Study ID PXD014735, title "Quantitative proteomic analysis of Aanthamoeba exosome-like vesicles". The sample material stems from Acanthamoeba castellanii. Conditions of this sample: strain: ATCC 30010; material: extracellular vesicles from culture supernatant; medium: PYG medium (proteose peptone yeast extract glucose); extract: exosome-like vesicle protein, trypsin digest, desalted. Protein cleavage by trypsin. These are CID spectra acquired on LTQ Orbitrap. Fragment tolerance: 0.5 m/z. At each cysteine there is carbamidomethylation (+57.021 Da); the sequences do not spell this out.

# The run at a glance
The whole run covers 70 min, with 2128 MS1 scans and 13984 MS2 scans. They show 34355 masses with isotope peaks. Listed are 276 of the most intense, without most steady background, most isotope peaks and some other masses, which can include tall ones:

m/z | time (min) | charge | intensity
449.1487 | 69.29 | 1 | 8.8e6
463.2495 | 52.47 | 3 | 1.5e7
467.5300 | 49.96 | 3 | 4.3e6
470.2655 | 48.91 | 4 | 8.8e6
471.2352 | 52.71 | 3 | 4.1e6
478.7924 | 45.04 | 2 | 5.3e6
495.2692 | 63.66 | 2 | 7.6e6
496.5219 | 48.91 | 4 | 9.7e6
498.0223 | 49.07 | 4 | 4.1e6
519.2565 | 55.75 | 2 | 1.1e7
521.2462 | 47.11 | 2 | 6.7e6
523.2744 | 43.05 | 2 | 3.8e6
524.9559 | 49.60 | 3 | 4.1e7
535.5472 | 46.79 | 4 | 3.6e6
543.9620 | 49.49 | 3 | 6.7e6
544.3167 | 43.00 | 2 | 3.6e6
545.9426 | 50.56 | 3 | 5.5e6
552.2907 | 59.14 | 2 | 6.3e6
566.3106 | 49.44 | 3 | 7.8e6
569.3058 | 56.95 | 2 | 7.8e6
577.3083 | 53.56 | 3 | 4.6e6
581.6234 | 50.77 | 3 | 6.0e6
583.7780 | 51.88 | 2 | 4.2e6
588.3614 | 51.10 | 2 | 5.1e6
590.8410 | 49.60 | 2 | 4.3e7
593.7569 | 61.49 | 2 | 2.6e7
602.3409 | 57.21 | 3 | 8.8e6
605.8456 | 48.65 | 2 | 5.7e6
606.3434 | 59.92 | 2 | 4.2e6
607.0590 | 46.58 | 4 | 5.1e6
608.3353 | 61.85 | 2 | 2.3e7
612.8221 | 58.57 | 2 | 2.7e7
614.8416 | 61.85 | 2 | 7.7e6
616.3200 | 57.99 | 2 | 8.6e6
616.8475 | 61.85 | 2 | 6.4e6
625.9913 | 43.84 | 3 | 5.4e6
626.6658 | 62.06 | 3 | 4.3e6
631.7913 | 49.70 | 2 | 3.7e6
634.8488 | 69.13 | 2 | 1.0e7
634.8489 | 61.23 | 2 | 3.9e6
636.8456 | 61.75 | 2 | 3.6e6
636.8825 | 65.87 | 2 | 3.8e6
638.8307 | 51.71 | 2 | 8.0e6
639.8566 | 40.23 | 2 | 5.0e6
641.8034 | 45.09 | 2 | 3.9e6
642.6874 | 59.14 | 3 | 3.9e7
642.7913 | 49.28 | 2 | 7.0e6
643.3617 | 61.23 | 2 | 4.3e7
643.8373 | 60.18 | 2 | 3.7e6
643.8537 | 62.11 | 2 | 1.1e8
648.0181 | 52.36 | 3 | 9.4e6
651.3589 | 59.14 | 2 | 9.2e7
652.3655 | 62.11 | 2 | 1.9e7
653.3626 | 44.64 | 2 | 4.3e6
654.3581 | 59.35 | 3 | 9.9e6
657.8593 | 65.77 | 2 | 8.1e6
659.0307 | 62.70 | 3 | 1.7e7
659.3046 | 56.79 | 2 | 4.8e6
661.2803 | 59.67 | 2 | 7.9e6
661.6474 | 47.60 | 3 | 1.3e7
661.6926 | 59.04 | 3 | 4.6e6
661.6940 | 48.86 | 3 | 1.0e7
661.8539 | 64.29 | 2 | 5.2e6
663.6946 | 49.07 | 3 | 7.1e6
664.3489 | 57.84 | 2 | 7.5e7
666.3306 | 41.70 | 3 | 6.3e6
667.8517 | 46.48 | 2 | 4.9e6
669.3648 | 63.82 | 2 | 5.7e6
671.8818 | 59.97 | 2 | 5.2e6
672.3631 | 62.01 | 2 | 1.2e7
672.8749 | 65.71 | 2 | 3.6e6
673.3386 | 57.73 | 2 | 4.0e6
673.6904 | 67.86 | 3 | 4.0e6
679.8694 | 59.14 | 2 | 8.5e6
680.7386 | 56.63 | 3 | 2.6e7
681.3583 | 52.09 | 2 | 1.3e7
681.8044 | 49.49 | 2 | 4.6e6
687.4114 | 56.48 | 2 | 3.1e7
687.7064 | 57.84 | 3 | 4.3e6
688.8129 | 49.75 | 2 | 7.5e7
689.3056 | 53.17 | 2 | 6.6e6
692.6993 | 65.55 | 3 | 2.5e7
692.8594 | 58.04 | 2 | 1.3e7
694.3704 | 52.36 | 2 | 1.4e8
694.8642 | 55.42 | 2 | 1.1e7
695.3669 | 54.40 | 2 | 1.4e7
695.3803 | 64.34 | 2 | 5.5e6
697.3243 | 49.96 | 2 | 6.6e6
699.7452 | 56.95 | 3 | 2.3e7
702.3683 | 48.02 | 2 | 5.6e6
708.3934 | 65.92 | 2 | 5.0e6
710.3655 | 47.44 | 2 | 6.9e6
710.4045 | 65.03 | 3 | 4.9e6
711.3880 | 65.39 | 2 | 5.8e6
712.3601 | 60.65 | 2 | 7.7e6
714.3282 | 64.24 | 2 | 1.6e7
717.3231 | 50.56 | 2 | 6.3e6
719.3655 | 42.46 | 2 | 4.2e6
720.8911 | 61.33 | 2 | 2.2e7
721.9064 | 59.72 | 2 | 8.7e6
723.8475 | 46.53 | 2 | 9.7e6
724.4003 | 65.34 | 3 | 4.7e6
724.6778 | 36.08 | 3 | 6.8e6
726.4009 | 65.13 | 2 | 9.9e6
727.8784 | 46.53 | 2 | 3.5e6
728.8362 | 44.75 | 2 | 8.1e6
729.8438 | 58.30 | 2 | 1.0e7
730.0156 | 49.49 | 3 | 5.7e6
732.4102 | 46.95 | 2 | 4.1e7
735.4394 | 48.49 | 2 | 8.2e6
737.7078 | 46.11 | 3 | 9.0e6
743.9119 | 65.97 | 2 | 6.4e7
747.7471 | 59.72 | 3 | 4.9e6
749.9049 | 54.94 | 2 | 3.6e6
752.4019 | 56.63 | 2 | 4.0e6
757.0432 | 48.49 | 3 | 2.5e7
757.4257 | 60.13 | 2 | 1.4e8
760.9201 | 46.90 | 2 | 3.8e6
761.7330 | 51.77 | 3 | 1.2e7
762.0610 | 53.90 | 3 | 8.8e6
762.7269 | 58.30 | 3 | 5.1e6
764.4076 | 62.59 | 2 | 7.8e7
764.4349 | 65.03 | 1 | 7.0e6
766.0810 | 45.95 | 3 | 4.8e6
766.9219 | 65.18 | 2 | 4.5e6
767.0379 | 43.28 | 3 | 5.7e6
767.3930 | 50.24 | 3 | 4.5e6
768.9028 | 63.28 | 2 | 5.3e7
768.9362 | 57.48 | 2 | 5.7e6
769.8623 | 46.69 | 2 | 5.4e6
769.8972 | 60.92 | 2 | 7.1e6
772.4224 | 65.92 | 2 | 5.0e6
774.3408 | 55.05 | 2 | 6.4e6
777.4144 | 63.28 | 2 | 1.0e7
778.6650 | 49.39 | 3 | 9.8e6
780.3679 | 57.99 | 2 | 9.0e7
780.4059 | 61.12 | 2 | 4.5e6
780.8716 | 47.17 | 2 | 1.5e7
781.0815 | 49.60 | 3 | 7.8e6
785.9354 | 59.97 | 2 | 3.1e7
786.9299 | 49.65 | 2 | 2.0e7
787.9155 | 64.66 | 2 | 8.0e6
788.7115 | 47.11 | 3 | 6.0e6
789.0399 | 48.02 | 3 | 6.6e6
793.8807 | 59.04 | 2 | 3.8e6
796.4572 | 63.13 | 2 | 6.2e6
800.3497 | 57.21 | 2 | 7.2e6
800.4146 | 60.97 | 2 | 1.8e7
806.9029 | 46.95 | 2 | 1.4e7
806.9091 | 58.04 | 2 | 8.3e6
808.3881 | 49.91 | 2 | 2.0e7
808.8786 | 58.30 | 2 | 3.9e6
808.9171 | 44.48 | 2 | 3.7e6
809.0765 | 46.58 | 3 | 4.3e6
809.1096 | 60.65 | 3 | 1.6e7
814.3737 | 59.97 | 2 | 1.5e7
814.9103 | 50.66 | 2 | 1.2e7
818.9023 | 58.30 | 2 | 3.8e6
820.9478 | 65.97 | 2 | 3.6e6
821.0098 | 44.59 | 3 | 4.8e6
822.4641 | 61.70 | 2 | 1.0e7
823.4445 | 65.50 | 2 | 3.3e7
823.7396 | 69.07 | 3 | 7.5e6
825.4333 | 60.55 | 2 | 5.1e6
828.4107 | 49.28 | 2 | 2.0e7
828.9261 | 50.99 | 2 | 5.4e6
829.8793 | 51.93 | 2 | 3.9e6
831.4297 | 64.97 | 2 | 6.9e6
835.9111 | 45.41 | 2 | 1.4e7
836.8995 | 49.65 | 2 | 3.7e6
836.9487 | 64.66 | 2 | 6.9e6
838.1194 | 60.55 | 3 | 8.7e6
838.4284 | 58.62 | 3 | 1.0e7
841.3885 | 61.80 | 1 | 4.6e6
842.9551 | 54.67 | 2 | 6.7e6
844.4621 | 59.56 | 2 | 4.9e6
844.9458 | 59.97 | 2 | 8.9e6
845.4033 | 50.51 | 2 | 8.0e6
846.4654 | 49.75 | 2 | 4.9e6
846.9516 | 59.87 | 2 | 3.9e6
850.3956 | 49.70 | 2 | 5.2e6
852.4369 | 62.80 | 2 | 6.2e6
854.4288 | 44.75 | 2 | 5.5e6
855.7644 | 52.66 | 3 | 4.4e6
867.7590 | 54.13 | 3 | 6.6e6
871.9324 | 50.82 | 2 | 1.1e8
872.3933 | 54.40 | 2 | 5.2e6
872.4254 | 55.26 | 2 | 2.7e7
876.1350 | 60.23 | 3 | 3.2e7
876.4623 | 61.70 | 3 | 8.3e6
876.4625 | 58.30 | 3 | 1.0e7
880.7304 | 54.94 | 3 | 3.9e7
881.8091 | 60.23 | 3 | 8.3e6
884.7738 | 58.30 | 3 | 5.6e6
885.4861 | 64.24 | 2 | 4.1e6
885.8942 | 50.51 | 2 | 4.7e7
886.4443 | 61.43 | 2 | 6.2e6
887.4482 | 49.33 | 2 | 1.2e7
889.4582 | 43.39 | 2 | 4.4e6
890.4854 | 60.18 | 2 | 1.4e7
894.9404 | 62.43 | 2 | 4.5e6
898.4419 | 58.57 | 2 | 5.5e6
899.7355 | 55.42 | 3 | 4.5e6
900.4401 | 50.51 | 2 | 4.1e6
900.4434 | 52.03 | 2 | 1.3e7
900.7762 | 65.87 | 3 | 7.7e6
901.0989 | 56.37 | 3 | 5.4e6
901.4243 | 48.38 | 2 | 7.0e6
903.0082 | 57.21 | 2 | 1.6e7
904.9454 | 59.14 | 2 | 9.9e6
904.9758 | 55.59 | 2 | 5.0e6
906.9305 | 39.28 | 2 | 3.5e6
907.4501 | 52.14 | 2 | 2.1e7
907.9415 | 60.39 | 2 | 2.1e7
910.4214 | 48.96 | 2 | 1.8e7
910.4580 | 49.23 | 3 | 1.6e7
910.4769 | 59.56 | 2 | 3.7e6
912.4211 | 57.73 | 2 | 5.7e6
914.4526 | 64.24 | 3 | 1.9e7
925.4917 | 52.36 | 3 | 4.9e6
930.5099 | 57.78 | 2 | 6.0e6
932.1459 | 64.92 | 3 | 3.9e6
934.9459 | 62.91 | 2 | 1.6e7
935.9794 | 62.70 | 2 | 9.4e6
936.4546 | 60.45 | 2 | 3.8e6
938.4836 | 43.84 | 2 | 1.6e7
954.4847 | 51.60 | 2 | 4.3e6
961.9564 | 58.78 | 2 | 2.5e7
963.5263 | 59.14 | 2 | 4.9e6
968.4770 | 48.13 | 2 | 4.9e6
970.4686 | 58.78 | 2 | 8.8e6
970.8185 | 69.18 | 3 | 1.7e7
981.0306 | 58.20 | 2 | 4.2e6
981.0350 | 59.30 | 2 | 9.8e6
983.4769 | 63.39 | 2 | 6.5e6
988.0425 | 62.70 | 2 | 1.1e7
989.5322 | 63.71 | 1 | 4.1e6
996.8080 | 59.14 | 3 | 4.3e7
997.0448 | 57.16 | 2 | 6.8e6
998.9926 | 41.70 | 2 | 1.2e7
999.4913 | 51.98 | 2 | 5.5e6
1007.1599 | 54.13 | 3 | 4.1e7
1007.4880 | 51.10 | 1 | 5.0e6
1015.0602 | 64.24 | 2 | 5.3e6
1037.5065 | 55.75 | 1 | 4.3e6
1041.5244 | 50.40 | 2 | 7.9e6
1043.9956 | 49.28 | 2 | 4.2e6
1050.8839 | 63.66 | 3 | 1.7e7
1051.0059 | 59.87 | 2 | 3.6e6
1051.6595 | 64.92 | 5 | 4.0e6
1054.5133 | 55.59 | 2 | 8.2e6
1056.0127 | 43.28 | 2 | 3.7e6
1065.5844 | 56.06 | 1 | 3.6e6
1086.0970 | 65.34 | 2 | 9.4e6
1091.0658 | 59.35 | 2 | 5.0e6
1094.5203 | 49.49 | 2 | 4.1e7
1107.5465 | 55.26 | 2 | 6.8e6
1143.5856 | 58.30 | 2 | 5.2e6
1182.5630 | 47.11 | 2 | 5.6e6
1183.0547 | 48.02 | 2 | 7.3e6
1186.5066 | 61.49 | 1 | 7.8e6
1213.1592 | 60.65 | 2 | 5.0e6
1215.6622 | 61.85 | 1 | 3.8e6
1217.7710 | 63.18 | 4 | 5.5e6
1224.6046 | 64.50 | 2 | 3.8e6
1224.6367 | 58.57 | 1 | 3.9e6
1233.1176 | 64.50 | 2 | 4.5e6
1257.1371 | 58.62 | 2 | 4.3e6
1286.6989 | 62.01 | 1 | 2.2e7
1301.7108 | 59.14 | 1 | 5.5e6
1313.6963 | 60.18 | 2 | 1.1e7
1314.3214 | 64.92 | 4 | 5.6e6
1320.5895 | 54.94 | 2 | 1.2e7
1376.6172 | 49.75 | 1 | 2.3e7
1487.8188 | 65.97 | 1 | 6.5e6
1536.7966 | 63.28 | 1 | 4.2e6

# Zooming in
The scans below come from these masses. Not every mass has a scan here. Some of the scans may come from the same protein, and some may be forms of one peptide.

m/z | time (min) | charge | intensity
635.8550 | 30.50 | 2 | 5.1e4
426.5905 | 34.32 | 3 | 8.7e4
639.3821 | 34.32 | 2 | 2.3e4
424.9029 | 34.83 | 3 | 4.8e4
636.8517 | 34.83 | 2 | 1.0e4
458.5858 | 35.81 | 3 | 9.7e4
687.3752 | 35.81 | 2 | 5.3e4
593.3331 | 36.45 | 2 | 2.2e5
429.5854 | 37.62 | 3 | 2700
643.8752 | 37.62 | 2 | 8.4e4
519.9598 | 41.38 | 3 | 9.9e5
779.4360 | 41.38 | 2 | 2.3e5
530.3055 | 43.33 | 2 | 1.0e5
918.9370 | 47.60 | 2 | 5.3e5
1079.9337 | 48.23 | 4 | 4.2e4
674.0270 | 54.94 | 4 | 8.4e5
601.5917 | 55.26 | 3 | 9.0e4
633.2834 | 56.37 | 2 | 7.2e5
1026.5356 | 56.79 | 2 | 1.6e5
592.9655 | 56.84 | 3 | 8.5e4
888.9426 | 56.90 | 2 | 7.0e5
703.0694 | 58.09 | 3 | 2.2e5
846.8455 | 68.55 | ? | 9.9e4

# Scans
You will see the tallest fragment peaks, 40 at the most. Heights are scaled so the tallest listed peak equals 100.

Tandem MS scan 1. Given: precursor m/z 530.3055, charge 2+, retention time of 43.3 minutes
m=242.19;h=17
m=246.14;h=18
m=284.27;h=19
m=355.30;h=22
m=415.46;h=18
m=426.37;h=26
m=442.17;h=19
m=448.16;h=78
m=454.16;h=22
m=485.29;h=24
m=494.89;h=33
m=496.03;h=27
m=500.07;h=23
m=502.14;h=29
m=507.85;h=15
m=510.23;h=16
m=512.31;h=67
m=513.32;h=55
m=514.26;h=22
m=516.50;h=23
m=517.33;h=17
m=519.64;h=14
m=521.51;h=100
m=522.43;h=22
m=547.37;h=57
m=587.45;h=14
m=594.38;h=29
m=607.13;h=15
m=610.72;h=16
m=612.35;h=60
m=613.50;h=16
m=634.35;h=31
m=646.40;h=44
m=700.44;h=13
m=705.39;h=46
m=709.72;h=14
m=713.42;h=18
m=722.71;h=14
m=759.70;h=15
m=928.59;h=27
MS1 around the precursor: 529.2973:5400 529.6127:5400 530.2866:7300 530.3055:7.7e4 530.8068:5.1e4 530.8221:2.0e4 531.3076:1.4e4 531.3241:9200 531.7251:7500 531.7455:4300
What each peak is: 521.51 -> p-H2O^2 | 448.16 -> y4 | 612.35 -> b7 | 547.37 -> y5 | 705.39 -> y7 | 634.35 -> y6 | 594.38 -> b7-H2O | 928.59 -> b10 | 426.37 -> b5 | 485.29 -> a6 | 355.30 -> b4 | 713.42 -> b8 | 246.14 -> y2 | 242.19 -> b3 | 613.50 -> b7 iso1
Likeliest peptide: VAAIASVTTNI
How sure: high, 99%

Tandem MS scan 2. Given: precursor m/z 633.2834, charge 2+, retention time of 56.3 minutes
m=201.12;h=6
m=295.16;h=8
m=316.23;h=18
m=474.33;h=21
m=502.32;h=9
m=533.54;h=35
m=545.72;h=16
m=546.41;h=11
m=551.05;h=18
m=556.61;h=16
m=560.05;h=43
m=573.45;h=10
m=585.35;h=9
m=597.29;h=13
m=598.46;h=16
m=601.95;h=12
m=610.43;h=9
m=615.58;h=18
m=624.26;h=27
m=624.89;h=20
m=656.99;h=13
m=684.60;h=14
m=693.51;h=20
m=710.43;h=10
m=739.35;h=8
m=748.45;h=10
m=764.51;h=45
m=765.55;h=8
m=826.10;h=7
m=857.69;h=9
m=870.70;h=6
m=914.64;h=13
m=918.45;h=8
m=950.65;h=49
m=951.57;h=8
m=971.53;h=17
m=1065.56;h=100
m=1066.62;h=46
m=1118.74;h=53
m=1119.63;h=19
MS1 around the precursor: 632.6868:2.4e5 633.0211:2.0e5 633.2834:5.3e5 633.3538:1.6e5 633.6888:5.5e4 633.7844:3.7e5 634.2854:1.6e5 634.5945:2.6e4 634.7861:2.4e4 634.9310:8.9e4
What each peak is: 1065.56 -> y9 | 1118.74 -> b10 | 950.65 -> y8 | 1066.62 -> y9 iso1 | 764.51 -> y7 | 560.05 -> b10^2 | 533.54 -> y9^2 | 474.33 -> a4 | 693.51 -> y6 | 1119.63 -> b10 iso1 | 316.23 -> b3 | 971.53 -> b9 | 914.64 -> b8 | 710.43 -> b6 | 573.45 -> b5 | 502.32 -> b4 | 857.69 -> b7 | 765.55 -> y7 iso1 | 951.57 -> y8 iso1 | 201.12 -> b2
Likeliest peptide: SLDWAHFGGFE
How sure: high, 99%

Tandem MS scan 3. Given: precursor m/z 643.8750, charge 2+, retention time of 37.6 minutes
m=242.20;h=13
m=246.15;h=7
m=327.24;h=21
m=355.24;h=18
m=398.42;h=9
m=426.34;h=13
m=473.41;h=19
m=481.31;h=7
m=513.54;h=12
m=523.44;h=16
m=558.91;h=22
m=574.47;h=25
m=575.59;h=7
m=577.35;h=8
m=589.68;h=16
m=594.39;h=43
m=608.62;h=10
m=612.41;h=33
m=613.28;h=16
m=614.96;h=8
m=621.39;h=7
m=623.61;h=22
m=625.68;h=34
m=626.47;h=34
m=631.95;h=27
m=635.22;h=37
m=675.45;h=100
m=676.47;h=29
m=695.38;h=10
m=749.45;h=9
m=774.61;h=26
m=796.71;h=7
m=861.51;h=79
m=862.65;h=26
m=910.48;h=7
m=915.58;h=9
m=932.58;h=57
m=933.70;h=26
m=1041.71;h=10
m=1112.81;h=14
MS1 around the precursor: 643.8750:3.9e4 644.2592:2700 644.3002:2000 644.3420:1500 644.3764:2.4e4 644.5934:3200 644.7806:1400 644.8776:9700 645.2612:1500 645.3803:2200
Against scan 1, the neutral mass is about 227.14 Da heavier. The peaks in common include scan 1's b3, b4, b5 and b7. Moved by the same mass: scan 1's y2 to 473.41 (y4 here), y4 to 675.45 (y6 here), y5 to 774.61 (y7 here), y6 to 861.51 (y8 here), y7 to 932.58 (y9 here).
What each peak is: 675.45 -> y6 | 861.51 -> y8 | 932.58 -> y9 | 594.39 -> y12^2 or b7-H2O | 635.22 -> p-H2O^2 | 612.41 -> b7 | 676.47 -> y6 iso1 | 933.70 -> y9 iso1 | 774.61 -> y7 | 862.65 -> y8 iso1 | 574.47 -> y5 | 558.91 -> y11^2 | 327.24 -> a4 | 473.41 -> y4 | 355.24 -> b4 | 613.28 -> b7 iso1 | 523.44 -> y10^2 | 1112.81 -> b12 | 242.20 -> b3 | 426.34 -> b5 | 1041.71 -> b11 | 695.38 -> b8-H2O | 398.42 -> a5 | 915.58 -> y9-NH3 | 910.48 -> b10-H2O | 796.71 -> b9-H2O | 246.15 -> y2 | 575.59 -> y5 iso1
Likeliest peptide: VAAIASVTTNIAR
How sure: high, 99%

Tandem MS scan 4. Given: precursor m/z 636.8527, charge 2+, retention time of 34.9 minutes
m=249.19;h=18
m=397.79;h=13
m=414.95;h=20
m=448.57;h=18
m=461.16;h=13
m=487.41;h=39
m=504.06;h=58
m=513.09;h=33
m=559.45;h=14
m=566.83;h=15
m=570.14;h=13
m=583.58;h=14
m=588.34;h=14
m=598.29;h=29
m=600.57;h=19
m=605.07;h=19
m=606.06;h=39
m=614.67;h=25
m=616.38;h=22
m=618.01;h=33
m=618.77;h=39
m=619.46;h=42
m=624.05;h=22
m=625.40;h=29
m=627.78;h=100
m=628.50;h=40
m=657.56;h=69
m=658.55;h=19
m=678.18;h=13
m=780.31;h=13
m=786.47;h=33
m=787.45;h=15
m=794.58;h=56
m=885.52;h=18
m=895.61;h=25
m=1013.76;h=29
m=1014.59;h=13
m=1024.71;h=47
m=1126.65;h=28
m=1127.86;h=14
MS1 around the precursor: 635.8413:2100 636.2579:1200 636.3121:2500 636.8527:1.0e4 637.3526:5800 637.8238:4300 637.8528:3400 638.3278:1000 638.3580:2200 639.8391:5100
What each peak is: 627.78 -> p-H2O^2 | 657.56 -> y6 | 794.58 -> y7 | 1024.71 -> y9 | 487.41 -> y4 | 513.09 -> y9^2 | 786.47 -> b7 | 598.29 -> b5-H2O | 1126.65 -> b10 | 895.61 -> y8 | 616.38 -> b5 | 658.55 -> y6 iso1 | 600.57 -> y5 | 448.57 -> y8^2 | 885.52 -> b8 | 249.19 -> b2 | 787.45 -> b7 iso1 | 588.34 -> a5 | 397.79 -> y7^2 | 461.16 -> b4-H2O
Likeliest peptide: TFETHGIVQIK
How sure: high, 99%

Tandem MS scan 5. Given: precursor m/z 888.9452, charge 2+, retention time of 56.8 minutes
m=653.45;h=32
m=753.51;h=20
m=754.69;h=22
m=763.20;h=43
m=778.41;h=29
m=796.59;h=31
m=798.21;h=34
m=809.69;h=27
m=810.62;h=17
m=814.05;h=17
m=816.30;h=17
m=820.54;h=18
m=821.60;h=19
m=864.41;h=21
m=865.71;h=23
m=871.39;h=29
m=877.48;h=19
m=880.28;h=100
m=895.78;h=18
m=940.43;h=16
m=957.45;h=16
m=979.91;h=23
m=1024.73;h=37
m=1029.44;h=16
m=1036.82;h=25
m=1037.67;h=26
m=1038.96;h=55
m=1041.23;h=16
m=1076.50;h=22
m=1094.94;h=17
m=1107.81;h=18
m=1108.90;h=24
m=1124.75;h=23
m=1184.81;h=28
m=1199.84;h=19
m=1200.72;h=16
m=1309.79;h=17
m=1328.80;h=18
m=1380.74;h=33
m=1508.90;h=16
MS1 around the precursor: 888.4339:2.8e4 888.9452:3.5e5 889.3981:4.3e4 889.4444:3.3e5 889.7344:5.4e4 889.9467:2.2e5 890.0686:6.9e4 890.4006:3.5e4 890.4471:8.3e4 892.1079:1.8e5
What each peak is: 880.28 -> p-H2O^2 | 1024.73 -> b11 | 1380.74 -> y13 | 796.59 -> b9 | 1184.81 -> b12 | 864.41 -> y7-H2O | 753.51 -> y6 | 895.78 -> b10 | 1309.79 -> y12
Likeliest peptide: IALVAAGSLVECSPDQF
How sure: fairly high, 90%

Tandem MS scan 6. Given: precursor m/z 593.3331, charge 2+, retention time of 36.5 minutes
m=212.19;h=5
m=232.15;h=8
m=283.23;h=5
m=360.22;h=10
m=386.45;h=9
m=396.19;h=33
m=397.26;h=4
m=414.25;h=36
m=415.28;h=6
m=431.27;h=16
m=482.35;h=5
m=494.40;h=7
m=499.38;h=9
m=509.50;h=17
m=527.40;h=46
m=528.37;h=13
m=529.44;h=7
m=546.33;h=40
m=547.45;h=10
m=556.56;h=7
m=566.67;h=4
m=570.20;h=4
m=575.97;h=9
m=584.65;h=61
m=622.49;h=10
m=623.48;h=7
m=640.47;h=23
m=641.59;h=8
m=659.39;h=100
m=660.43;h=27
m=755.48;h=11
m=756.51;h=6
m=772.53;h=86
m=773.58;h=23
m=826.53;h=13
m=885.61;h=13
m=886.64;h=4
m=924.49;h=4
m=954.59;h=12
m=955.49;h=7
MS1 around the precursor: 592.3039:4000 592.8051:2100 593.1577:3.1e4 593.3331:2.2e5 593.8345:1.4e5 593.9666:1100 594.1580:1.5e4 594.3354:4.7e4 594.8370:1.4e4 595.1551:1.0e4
What each peak is: 659.39 -> y6 | 772.53 -> y7 | 584.65 -> p-H2O^2 | 527.40 -> b6 | 546.33 -> y5 | 414.25 -> b5 | 396.19 -> b5-H2O | 660.43 -> y6 iso1 | 773.58 -> y7 iso1 | 640.47 -> b7 | 431.27 -> y4 | 885.61 -> y8 | 528.37 -> b6 iso1 | 826.53 -> b9 | 954.59 -> b10 | 755.48 -> b8 | 547.45 -> y5 iso1 | 360.22 -> y3 | 622.49 -> b7-H2O | 499.38 -> a6 | 641.59 -> b7 iso1 | 232.15 -> y2 | 955.49 -> b10 iso1 | 756.51 -> b8 iso1 | 415.28 -> b5 iso1 | 283.23 -> b4-H2O | 886.64 -> y8 iso1
Likeliest peptide: AGATLIIDAQGR
How sure: high, 99%

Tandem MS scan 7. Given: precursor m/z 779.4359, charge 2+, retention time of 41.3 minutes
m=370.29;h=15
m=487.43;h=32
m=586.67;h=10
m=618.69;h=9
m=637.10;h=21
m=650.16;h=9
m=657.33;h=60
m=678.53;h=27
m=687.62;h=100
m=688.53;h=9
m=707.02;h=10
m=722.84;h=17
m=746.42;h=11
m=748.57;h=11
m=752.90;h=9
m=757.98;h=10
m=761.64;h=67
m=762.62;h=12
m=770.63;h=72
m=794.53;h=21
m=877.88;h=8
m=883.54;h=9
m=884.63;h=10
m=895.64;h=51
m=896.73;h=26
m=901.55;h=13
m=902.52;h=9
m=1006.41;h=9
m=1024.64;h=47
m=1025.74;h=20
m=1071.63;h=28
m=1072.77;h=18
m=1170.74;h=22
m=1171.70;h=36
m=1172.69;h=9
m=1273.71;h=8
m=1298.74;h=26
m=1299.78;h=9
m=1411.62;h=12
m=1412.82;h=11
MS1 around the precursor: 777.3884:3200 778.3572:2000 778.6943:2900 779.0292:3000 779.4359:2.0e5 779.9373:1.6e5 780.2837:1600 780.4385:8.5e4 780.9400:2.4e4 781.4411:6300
Compared with scan 4, the neutral mass is about 285.17 Da heavier. Shared peaks include scan 4's y4, y6, y7, y8 and y9. Shifted by that mass: that scan's b5 to 901.55 (b8 here), b7 to 1071.63 (b10 here), b8 to 1170.74 (b11 here).
What each peak is: 687.62 -> y12^2 | 770.63 -> p-H2O^2 | 657.33 -> y6 | 895.64 -> y8 | 1024.64 -> y9 | 1171.70 -> y10 | 487.43 -> y4 | 1071.63 -> b10 | 678.53 -> y12-H2O^2 | 896.73 -> y8 iso1 | 1298.74 -> b12 | 1170.74 -> b11 | 794.53 -> y7 | 637.10 -> y11^2 | 1025.74 -> y9 iso1 | 1072.77 -> b10 iso1 | 370.29 -> y3-H2O | 901.55 -> b8 | 746.42 -> b7-H2O | 586.67 -> y10^2 | 1299.78 -> b12 iso1 | 883.54 -> b8-H2O | 902.52 -> b8 iso1 | 1172.69 -> y10 iso1
Likeliest peptide: LATTFETHGIVQIK
How sure: high, 99%

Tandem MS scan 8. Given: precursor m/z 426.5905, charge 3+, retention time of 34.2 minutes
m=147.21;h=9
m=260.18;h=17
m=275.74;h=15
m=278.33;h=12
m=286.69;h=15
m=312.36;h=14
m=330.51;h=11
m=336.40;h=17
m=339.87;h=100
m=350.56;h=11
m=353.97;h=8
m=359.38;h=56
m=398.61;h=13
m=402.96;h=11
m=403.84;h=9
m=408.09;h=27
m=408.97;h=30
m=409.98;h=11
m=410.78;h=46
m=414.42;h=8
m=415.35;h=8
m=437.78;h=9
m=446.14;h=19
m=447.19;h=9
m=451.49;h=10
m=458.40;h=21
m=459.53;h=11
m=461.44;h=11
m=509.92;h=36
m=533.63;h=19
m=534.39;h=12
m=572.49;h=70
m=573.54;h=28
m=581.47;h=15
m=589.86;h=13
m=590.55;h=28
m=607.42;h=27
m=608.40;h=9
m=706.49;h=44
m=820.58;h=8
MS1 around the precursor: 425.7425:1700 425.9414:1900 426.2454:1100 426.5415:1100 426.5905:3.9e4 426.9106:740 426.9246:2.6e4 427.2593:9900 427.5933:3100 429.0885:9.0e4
What each peak is: 572.49 -> y5 | 359.38 -> y3 | 410.78 -> b8^2 | 706.49 -> b7 | 509.92 -> b10^2 | 573.54 -> y5 iso1 | 607.42 -> b6 | 458.40 -> y4 | 533.63 -> y10^2 | 336.40 -> y6^2 | 260.18 -> y2 | 275.74 -> b5^2 | 589.86 -> y11^2 | 147.21 -> y1 | 608.40 -> b6 iso1 | 353.97 -> b7^2 | 820.58 -> b8
Likeliest peptide: VLHEAGVNVVLK
How sure: high, 99%

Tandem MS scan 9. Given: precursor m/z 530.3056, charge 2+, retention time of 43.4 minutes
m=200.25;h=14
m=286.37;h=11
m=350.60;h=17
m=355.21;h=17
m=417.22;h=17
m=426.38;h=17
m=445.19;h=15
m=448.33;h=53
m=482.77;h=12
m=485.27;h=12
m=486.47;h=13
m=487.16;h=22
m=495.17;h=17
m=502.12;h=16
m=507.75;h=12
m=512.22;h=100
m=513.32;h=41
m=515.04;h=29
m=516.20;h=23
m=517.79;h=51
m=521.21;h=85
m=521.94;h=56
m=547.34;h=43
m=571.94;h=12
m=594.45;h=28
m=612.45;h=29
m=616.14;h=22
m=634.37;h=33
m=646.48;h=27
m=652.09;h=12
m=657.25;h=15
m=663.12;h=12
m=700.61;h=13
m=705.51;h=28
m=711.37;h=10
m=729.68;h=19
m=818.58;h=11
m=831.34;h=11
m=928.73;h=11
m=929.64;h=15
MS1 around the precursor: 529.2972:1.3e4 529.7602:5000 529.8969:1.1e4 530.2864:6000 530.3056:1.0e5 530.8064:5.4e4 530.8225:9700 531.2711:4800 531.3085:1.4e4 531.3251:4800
Same precursor as scan 1 and at about the same time. Shared peaks include scan 1's b4, b5, b7, y4, y5, y6 and y7.
What each peak is: 521.21 -> p-H2O^2 | 448.33 -> y4 | 547.34 -> y5 | 634.37 -> y6 | 612.45 -> b7 | 705.51 -> y7 | 594.45 -> b7-H2O | 355.21 -> b4 | 426.38 -> b5 | 818.58 -> y8
Likeliest peptide: VAAIASVTTNI
How sure: high, 99%

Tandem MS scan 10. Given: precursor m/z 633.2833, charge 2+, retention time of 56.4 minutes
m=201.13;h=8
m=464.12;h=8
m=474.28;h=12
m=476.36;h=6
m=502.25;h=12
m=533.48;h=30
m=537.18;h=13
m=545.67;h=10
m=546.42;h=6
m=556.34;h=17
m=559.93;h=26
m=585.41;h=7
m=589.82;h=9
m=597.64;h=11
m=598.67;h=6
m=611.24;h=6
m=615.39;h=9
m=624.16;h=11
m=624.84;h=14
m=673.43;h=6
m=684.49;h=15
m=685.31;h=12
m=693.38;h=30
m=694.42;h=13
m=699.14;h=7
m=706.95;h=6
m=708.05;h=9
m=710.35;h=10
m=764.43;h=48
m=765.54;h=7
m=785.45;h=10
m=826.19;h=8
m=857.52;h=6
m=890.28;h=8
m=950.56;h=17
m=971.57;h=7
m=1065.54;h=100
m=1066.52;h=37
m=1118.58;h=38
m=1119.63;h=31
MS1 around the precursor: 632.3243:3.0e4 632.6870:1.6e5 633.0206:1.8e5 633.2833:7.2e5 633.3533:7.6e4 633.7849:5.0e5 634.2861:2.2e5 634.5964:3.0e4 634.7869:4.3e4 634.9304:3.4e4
Same precursor as scan 2 and at about the same time. Recurring here: that scan's b9, b10, b10^2, y6, y7, y8, y9 and y9^2.
What each peak is: 1065.54 -> y9 | 764.43 -> y7 | 1118.58 -> b10 | 1066.52 -> y9 iso1 | 1119.63 -> b10 iso1 | 693.38 -> y6 | 533.48 -> y9^2 | 559.93 -> b10^2 | 950.56 -> y8 | 556.34 -> y5 | 694.42 -> y6 iso1 | 474.28 -> a4 | 502.25 -> b4 | 624.16 -> p-H2O^2 | 710.35 -> b6 | 589.82 -> y10^2 | 201.13 -> b2 | 765.54 -> y7 iso1 | 971.57 -> b9 | 857.52 -> b7
Likeliest peptide: SLDWAHFGGFE
How sure: high, 99%

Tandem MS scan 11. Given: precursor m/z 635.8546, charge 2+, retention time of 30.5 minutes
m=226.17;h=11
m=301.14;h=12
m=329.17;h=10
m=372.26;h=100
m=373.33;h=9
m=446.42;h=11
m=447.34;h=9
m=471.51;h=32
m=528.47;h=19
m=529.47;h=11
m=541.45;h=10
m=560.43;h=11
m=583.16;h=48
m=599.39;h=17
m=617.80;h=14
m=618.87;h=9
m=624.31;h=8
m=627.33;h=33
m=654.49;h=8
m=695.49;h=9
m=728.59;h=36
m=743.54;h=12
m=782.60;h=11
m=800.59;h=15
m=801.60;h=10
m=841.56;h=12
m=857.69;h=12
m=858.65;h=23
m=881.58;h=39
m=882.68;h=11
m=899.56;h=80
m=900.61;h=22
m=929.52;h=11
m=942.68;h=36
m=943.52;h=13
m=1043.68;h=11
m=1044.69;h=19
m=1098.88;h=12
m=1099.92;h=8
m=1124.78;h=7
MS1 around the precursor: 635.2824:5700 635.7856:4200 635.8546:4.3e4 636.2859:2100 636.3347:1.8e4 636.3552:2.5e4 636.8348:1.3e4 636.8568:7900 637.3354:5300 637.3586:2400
What each peak is: 372.26 -> y3 | 899.56 -> b10 | 881.58 -> b10-H2O | 728.59 -> y7 | 942.68 -> y9 | 627.33 -> p-H2O^2 | 471.51 -> y4 | 900.61 -> b10 iso1 | 528.47 -> y5 | 599.39 -> y6 | 800.59 -> b9 | 943.52 -> y9 iso1 | 841.56 -> y8 | 743.54 -> b8 | 1098.88 -> y11 | 882.68 -> b10-H2O iso1 | 782.60 -> b9-H2O | 329.17 -> b4 | 373.33 -> y3 iso1 | 1099.92 -> y11 iso1 | 654.49 -> b7-H2O | 1124.78 -> b12
Likeliest peptide: TAGVTLEAGVPQK
How sure: high, 99%

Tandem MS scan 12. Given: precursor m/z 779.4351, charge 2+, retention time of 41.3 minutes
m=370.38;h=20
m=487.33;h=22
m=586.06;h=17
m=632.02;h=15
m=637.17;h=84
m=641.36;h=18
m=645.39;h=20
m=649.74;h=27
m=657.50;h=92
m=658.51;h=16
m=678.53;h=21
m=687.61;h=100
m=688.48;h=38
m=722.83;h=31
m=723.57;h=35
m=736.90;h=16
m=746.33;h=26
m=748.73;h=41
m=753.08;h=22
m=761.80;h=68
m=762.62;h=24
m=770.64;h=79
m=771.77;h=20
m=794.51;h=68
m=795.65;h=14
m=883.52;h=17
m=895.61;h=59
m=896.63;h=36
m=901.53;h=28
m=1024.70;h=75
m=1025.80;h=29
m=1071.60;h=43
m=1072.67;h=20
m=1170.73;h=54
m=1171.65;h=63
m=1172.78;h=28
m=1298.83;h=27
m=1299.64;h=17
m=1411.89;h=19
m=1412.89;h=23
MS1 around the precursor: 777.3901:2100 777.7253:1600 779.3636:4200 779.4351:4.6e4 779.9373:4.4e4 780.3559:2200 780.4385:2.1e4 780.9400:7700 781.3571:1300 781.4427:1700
Same precursor as scan 7 and at about the same time. The peaks in common include that scan's y4, y6, y7, y8, y9, y10, y11^2 and y12^2.
What each peak is: 687.61 -> y12^2 | 657.50 -> y6 | 637.17 -> y11^2 | 770.64 -> p-H2O^2 | 1024.70 -> y9 | 794.51 -> y7 | 1171.65 -> y10 | 895.61 -> y8 | 1170.73 -> b11 | 1071.60 -> b10 | 896.63 -> y8 iso1 | 722.83 -> y13^2 | 1025.80 -> y9 iso1 | 901.53 -> b8 | 1172.78 -> y10 iso1 | 1298.83 -> b12 | 487.33 -> y4 | 678.53 -> y12-H2O^2 | 370.38 -> y3-H2O | 1072.67 -> b10 iso1 | 645.39 -> b6-H2O | 1411.89 -> b13 | 586.06 -> b11^2 | 883.52 -> b8-H2O | 1299.64 -> b12 iso1 | 658.51 -> y6 iso1 | 795.65 -> y7 iso1
Likeliest peptide: LATTFETHGIVQIK
How sure: high, 99%

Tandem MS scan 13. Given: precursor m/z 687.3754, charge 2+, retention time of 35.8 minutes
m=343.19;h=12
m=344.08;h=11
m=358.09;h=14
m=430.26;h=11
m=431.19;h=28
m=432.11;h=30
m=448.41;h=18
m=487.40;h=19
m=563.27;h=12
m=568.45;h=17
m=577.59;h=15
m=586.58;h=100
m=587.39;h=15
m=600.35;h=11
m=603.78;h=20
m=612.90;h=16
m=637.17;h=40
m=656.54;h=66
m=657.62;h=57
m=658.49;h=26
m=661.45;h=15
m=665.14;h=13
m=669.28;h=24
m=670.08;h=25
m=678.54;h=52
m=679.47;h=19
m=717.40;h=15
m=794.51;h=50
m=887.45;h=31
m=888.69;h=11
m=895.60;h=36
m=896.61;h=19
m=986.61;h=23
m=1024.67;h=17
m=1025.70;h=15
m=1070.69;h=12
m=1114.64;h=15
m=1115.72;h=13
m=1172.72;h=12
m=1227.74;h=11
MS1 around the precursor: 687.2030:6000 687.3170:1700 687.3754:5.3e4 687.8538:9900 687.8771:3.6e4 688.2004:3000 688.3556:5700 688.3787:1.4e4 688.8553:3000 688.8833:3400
Relative to scan 4, this peptide measures about 101.05 Da heavier. Shared peaks include that scan's y4, y5, y7, y8, y8^2 and y9. Shifted by that mass: scan 4's b5 to 717.40 (b6 here), b7 to 887.45 (b8 here), b8 to 986.61 (b9 here), b10 to 1227.74 (b11 here).
What each peak is: 586.58 -> y10^2 | 678.54 -> p-H2O^2 | 794.51 -> y7 | 637.17 -> y11^2 | 895.60 -> y8 | 887.45 -> b8 | 986.61 -> b9 | 896.61 -> y8 iso1 | 487.40 -> y4 | 448.41 -> y8^2 | 1024.67 -> y9 | 1114.64 -> b10 | 577.59 -> y10-H2O^2 | 717.40 -> b6 | 1115.72 -> b10 iso1 | 563.27 -> b5-NH3 | 1227.74 -> b11 | 600.35 -> y5
Likeliest peptide: TTFETHGIVQIK
How sure: high, 99%

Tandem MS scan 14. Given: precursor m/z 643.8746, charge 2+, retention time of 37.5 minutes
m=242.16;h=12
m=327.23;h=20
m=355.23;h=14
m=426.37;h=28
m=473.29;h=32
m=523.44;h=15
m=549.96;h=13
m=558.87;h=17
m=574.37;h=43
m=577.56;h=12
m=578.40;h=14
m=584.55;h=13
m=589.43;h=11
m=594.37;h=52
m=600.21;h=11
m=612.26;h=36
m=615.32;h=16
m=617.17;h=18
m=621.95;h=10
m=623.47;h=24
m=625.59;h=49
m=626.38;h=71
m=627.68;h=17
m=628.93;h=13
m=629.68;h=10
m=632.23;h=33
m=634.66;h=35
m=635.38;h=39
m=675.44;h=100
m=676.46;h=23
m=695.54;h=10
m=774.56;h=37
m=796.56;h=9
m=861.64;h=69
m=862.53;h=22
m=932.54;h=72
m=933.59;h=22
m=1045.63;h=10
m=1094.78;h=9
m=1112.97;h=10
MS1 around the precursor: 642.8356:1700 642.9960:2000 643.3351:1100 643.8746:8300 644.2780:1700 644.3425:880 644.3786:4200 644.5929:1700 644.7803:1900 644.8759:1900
Same precursor as scan 3 and at about the same time. Recurring here: scan 3's y4, y5, y6, y7, y8, y9, y10^2 and y11^2.
What each peak is: 675.44 -> y6 | 932.54 -> y9 | 861.64 -> y8 | 594.37 -> y12^2 or b7-H2O | 574.37 -> y5 | 774.56 -> y7 | 612.26 -> b7 | 634.66 -> p-H2O^2 | 473.29 -> y4 | 426.37 -> b5 | 676.46 -> y6 iso1 | 933.59 -> y9 iso1 | 862.53 -> y8 iso1 | 327.23 -> a4 | 558.87 -> y11^2 | 523.44 -> y10^2 | 355.23 -> b4 | 549.96 -> y11-H2O^2 | 242.16 -> b3 | 1045.63 -> y10 | 695.54 -> b8-H2O | 796.56 -> b9-H2O
Likeliest peptide: VAAIASVTTNIAR
How sure: high, 99%

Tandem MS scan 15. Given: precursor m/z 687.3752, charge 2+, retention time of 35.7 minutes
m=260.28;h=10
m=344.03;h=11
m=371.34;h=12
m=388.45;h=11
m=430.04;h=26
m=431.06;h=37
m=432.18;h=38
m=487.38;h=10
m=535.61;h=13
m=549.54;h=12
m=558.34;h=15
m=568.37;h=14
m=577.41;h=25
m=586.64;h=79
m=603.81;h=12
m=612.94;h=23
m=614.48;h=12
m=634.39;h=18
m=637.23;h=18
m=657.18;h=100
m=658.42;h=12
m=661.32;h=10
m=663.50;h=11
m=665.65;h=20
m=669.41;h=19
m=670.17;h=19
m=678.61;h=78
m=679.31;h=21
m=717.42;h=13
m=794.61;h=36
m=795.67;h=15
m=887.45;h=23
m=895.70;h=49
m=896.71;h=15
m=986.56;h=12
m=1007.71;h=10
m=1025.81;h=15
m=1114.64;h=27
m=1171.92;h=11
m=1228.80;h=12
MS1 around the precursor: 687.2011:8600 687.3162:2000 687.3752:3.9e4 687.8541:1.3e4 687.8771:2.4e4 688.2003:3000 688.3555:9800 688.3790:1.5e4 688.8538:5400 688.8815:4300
Same precursor as scan 13 and at about the same time. The peaks in common include scan 13's b8, b9, b10, y4, y7, y8, y10^2 and y11^2.
What each peak is: 586.64 -> y10^2 | 678.61 -> p-H2O^2 | 895.70 -> y8 | 794.61 -> y7 | 1114.64 -> b10 | 577.41 -> y10-H2O^2 | 887.45 -> b8 | 637.23 -> y11^2 | 896.71 -> y8 iso1 | 795.67 -> y7 iso1 | 717.42 -> b6 | 371.34 -> y3-NH3 | 986.56 -> b9 | 614.48 -> b11^2 | 388.45 -> y3 | 260.28 -> y2 | 487.38 -> y4 | 1007.71 -> y9-NH3
Likeliest peptide: TTFETHGIVQIK
How sure: high, 99%

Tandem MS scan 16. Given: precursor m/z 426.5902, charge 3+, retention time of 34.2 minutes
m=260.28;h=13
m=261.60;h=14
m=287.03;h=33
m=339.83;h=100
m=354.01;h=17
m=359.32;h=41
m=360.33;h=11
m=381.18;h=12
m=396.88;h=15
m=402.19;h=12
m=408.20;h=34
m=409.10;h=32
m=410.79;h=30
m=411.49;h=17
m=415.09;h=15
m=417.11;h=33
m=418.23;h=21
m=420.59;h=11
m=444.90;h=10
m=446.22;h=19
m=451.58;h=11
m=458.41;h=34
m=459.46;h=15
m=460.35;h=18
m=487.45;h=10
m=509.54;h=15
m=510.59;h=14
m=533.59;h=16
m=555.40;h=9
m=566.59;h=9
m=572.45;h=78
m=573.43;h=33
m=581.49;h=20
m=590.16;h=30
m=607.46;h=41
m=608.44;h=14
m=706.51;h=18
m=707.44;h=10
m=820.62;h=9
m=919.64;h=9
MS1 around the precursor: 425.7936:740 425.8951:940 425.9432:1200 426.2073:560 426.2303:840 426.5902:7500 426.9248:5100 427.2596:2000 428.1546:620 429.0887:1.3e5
Same precursor as scan 8 and at about the same time. Recurring here: scan 8's b8, b8^2, y2, y3, y4, y5, y10^2 and y11^2.
What each peak is: 572.45 -> y5 | 607.46 -> b6 | 359.32 -> y3 | 458.41 -> y4 | 287.03 -> y5^2 | 573.43 -> y5 iso1 | 410.79 -> b8^2 | 590.16 -> y11^2 | 460.35 -> b9^2 | 706.51 -> b7 | 354.01 -> b7^2 | 533.59 -> y10^2 | 608.44 -> b6 iso1 | 260.28 -> y2 | 360.33 -> y3 iso1 | 707.44 -> b7 iso1 | 555.40 -> y5-NH3 | 820.62 -> b8 | 919.64 -> b9 | 566.59 -> b11^2
Likeliest peptide: VLHEAGVNVVLK
How sure: high, 99%

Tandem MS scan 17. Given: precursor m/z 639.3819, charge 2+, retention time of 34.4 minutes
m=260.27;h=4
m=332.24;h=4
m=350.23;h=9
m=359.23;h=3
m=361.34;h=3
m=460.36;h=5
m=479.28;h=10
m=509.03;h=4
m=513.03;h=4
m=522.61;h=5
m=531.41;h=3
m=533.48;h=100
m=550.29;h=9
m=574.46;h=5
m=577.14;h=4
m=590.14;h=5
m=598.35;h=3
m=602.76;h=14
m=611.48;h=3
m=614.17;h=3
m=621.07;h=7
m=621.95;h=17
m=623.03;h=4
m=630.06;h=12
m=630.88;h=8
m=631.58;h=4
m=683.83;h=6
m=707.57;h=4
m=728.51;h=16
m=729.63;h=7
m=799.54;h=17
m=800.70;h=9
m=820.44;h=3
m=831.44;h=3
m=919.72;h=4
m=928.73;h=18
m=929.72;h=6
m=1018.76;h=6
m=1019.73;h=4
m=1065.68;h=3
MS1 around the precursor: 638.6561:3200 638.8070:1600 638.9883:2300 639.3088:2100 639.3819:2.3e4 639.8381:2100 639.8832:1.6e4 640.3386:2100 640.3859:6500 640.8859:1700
Same neutral mass as scan 8, in a different charge state and at about the same time. The peaks in common include that scan's b8, y2, y3 and y10^2.
What each peak is: 533.48 -> y10^2 | 928.73 -> y9 | 799.54 -> y8 | 728.51 -> y7 | 479.28 -> b4 | 550.29 -> b5 | 350.23 -> b3 | 800.70 -> y8 iso1 | 729.63 -> y7 iso1 | 929.72 -> y9 iso1 | 260.27 -> y2 | 332.24 -> b3-H2O | 820.44 -> b8 | 1065.68 -> y10 | 359.23 -> y3
Likeliest peptide: VLHEAGVNVVLK
How sure: high, 99%

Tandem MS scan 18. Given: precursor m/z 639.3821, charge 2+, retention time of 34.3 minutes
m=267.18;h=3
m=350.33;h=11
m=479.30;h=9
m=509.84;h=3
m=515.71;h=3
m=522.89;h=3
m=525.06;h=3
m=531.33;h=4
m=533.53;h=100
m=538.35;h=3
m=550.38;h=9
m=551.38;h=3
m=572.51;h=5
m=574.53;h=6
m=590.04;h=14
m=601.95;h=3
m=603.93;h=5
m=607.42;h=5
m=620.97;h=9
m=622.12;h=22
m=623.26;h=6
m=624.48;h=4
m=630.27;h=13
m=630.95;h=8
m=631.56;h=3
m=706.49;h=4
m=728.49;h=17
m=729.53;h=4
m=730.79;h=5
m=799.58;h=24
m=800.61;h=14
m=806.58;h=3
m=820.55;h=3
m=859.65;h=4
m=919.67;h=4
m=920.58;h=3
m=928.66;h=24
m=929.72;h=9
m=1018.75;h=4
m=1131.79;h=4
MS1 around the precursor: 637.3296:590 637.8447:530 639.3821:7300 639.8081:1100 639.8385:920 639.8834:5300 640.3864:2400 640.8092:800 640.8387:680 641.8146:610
Same neutral mass as scan 8, in a different charge state and at about the same time. Recurring here: scan 8's b6, b7, b8, y5, y10^2 and y11^2.
What each peak is: 533.53 -> y10^2 | 928.66 -> y9 | 799.58 -> y8 | 728.49 -> y7 | 590.04 -> y11^2 | 800.61 -> y8 iso1 | 630.27 -> p-H2O^2 | 350.33 -> b3 | 479.30 -> b4 | 550.38 -> b5 | 929.72 -> y9 iso1 | 572.51 -> y5 | 607.42 -> b6 | 1018.75 -> b10 | 919.67 -> b9 | 1131.79 -> b11 | 706.49 -> b7 | 729.53 -> y7 iso1 | 820.55 -> b8 | 920.58 -> b9 iso1 | 551.38 -> b5 iso1
Likeliest peptide: VLHEAGVNVVLK
How sure: high, 99%

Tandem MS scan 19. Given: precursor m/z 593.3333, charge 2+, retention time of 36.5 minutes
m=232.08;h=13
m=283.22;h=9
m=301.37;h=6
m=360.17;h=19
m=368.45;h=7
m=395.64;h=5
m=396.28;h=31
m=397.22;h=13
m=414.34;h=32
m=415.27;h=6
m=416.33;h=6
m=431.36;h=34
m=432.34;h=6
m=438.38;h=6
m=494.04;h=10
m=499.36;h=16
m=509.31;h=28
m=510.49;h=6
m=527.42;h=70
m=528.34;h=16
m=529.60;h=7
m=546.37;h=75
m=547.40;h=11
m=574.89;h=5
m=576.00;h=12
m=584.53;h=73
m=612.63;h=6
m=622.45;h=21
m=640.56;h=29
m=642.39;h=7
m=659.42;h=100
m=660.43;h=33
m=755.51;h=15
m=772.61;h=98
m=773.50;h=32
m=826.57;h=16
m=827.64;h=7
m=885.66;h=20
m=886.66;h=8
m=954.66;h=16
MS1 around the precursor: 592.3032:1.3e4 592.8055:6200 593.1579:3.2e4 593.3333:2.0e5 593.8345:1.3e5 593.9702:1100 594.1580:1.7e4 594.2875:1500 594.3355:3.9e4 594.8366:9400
The same precursor as scan 6 and at about the same time. Shared peaks include that scan's b9, b10, y3, y4, y5, y6, y7 and y8.
What each peak is: 659.42 -> y6 | 772.61 -> y7 | 546.37 -> y5 | 584.53 -> p-H2O^2 | 527.42 -> b6 | 431.36 -> y4 | 660.43 -> y6 iso1 | 414.34 -> b5 | 773.50 -> y7 iso1 | 396.28 -> b5-H2O | 640.56 -> b7 | 509.31 -> b6-H2O | 622.45 -> b7-H2O | 885.66 -> y8 | 360.17 -> y3 | 826.57 -> b9 | 954.66 -> b10 | 755.51 -> b8 | 547.40 -> y5 iso1 | 494.04 -> y9^2 | 283.22 -> b4-H2O | 886.66 -> y8 iso1 | 642.39 -> y6-NH3 | 529.60 -> y10^2 | 827.64 -> b9 iso1 | 415.27 -> b5 iso1 | 432.34 -> y4 iso1 | 510.49 -> b6-H2O iso1 | 301.37 -> b4
Likeliest peptide: AGATLIIDAQGR
How sure: high, 99%

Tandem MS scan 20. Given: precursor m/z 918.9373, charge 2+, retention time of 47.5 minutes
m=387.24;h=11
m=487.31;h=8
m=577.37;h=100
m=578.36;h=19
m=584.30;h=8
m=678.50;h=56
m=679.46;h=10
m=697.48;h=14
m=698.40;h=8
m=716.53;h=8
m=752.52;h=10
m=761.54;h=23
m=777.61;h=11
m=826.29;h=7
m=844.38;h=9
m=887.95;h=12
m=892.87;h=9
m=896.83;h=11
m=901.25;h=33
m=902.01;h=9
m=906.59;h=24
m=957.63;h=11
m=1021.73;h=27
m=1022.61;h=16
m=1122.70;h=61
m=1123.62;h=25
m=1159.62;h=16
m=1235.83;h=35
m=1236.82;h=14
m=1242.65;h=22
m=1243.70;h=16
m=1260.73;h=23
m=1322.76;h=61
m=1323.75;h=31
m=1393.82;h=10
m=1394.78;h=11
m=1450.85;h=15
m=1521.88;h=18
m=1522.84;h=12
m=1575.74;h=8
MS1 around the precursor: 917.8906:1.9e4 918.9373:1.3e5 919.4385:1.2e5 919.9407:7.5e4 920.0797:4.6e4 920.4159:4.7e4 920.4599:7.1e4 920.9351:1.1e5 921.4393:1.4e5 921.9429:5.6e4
What each peak is: 577.37 -> y5 | 1322.76 -> y12 | 1122.70 -> y10 | 678.50 -> y6 | 1235.83 -> y11 | 1323.75 -> y12 iso1 | 1021.73 -> y9 | 1123.62 -> y10 iso1 | 906.59 -> y8 | 761.54 -> y15^2 | 1260.73 -> b12 | 1242.65 -> b12-H2O | 578.36 -> y5 iso1 | 1521.88 -> y15 | 1159.62 -> b11 | 1022.61 -> y9 iso1 | 1243.70 -> b12-H2O iso1 | 1450.85 -> y14 | 697.48 -> b7-H2O | 1236.82 -> y11 iso1 | 1522.84 -> y15 iso1 | 777.61 -> y7 | 387.24 -> b3 | 752.52 -> y15-H2O^2 | 679.46 -> y6 iso1 | 1393.82 -> y13 | 584.30 -> b6-H2O | 698.40 -> b7-H2O iso1 | 1575.74 -> b15 | 487.31 -> a5 | 826.29 -> y16^2
Likeliest peptide: WEAGASLTDEVTPAFDK
How sure: high, 99%

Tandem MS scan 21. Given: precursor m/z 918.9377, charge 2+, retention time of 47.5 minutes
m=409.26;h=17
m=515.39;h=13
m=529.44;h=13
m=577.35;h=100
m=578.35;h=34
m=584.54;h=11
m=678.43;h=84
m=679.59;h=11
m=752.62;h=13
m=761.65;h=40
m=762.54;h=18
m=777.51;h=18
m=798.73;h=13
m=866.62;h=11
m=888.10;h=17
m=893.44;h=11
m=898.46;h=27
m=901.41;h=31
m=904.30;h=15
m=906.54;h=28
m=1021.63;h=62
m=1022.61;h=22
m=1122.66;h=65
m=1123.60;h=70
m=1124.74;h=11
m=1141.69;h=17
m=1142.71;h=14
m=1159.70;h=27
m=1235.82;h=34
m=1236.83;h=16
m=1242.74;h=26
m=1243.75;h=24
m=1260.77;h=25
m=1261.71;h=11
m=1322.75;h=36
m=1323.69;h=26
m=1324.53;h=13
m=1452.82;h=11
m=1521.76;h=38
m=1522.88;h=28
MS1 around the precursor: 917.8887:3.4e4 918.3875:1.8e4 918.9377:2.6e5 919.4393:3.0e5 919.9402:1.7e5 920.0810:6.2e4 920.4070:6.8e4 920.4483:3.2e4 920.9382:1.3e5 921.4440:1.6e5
The same precursor as scan 20 and at about the same time. The peaks in common include scan 20's y7, y8, y9, y10, y11, y12, y15 and y15^2.
What each peak is: 577.35 -> y5 | 678.43 -> y6 | 1122.66 -> y10 | 1021.63 -> y9 | 761.65 -> y15^2 | 1521.76 -> y15 | 1322.75 -> y12 | 578.35 -> y5 iso1 | 1235.82 -> y11 | 1522.88 -> y15 iso1 | 906.54 -> y8 | 1159.70 -> b11 | 1323.69 -> y12 iso1 | 1242.74 -> b12-H2O | 1260.77 -> b12 | 1243.75 -> b12-H2O iso1 | 1022.61 -> y9 iso1 | 777.51 -> y7 | 1141.69 -> b11-H2O | 409.26 -> y3 | 1236.83 -> y11 iso1 | 1142.71 -> b11-H2O iso1 | 752.62 -> y15-H2O^2 | 515.39 -> b5 | 1261.71 -> b12 iso1 | 679.59 -> y6 iso1
Likeliest peptide: WEAGASLTDEVTPAFDK
How sure: high, 99%

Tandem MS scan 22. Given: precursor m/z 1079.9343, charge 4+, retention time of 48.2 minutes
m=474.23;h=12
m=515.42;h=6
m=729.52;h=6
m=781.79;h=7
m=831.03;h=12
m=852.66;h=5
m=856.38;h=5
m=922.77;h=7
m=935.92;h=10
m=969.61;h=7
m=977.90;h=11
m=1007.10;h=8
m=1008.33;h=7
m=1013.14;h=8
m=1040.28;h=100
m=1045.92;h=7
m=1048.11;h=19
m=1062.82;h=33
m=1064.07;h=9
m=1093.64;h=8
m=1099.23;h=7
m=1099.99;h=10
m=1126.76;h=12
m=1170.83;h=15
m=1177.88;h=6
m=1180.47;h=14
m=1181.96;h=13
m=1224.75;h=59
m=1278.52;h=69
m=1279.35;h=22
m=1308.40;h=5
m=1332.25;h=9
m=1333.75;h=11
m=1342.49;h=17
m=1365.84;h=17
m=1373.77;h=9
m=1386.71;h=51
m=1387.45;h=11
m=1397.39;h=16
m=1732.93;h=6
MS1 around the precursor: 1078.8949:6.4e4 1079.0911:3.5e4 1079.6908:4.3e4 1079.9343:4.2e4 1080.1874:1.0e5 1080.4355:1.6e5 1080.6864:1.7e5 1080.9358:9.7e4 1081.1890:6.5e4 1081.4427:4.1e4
What each peak is: -
Likeliest peptide: unknown

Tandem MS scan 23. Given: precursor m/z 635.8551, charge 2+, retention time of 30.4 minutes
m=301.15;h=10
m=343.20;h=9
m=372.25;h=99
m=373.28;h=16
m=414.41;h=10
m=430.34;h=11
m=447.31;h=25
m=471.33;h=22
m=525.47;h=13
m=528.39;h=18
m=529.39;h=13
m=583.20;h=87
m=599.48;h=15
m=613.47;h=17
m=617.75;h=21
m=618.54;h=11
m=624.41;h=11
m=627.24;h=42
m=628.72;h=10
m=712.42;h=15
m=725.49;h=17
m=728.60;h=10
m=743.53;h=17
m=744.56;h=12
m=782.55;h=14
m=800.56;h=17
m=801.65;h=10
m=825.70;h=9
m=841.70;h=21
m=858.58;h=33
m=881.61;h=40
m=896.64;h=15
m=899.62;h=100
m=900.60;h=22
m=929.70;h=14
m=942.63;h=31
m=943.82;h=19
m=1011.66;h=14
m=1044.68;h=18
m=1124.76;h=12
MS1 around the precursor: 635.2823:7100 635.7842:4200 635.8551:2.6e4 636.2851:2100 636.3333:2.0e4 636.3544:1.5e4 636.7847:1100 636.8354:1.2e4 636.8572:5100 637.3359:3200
Same precursor as scan 11 and at about the same time. Recurring here: that scan's b12, y3, y4, y5, y6, y7, y8 and y9.
What each peak is: 899.62 -> b10 | 372.25 -> y3 | 627.24 -> p-H2O^2 | 881.61 -> b10-H2O | 942.63 -> y9 | 900.60 -> b10 iso1 | 471.33 -> y4 | 841.70 -> y8 | 943.82 -> y9 iso1 | 528.39 -> y5 | 725.49 -> b8-H2O | 800.56 -> b9 | 743.53 -> b8 | 373.28 -> y3 iso1 | 599.48 -> y6 | 782.55 -> b9-H2O | 525.47 -> b6-H2O | 1124.76 -> b12 | 430.34 -> b5 | 801.65 -> b9 iso1 | 728.60 -> y7
Likeliest peptide: TAGVTLEAGVPQK
How sure: high, 99%

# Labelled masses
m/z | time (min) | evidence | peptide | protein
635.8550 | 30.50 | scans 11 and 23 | TAGVTLEAGVPQK | Uncharacterized protein (L8H326)
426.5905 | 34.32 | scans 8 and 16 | VLHEAGVNVVLK | Amidohydrolase domain containing protein (L8HGR3)
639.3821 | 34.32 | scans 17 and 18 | VLHEAGVNVVLK | Amidohydrolase domain containing protein (L8HGR3)
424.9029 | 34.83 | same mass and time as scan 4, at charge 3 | TFETHGIVQIK | Uncharacterized protein (L8H326)
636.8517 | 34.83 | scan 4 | TFETHGIVQIK | Uncharacterized protein (L8H326)
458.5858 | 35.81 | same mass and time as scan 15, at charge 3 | TTFETHGIVQIK | Uncharacterized protein (L8H326)
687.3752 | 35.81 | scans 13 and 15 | TTFETHGIVQIK | Uncharacterized protein (L8H326)
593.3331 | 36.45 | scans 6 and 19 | AGATLIIDAQGR | Amidohydrolase domain containing protein (L8HGR3)
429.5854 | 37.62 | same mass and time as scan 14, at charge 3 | VAAIASVTTNIAR | Amidohydrolase domain containing protein (L8HGR3)
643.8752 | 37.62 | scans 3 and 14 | VAAIASVTTNIAR | Amidohydrolase domain containing protein (L8HGR3)
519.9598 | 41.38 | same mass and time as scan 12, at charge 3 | LATTFETHGIVQIK | Uncharacterized protein (L8H326)
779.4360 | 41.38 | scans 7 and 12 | LATTFETHGIVQIK | Uncharacterized protein (L8H326)
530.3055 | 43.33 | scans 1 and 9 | VAAIASVTTNI | Amidohydrolase domain containing protein (L8HGR3)
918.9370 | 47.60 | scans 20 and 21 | WEAGASLTDEVTPAFDK | Amidohydrolase domain containing protein (L8HGR3)
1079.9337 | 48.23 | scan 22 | unknown | -
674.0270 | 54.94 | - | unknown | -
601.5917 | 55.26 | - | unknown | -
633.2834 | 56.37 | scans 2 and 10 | SLDWAHFGGFE | Uncharacterized protein (L8H326)
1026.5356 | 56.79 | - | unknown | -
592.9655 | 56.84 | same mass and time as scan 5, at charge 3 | IALVAAGSLVECSPDQF | Amidohydrolase domain containing protein (L8HGR3)
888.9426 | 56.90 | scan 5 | IALVAAGSLVECSPDQF | Amidohydrolase domain containing protein (L8HGR3)
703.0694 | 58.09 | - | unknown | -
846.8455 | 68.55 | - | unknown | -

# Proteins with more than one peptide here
- Scans 1, 3, 5, 6, 8, 9, 14, 16, 17, 18, 19, 20 and 21: 6 peptides of Amidohydrolase domain containing protein (ACA1_165810, L8HGR3). These scans cover residues 158-169, 373-384, 805-834 and 867-883 of its 883 residues.
- Scans 2, 4, 7, 10, 11, 12, 13, 15 and 23: 5 peptides of Uncharacterized protein (ACA1_323420, L8H326). These scans cover residues 26-39, 60-70 and 135-147 of its 191 residues.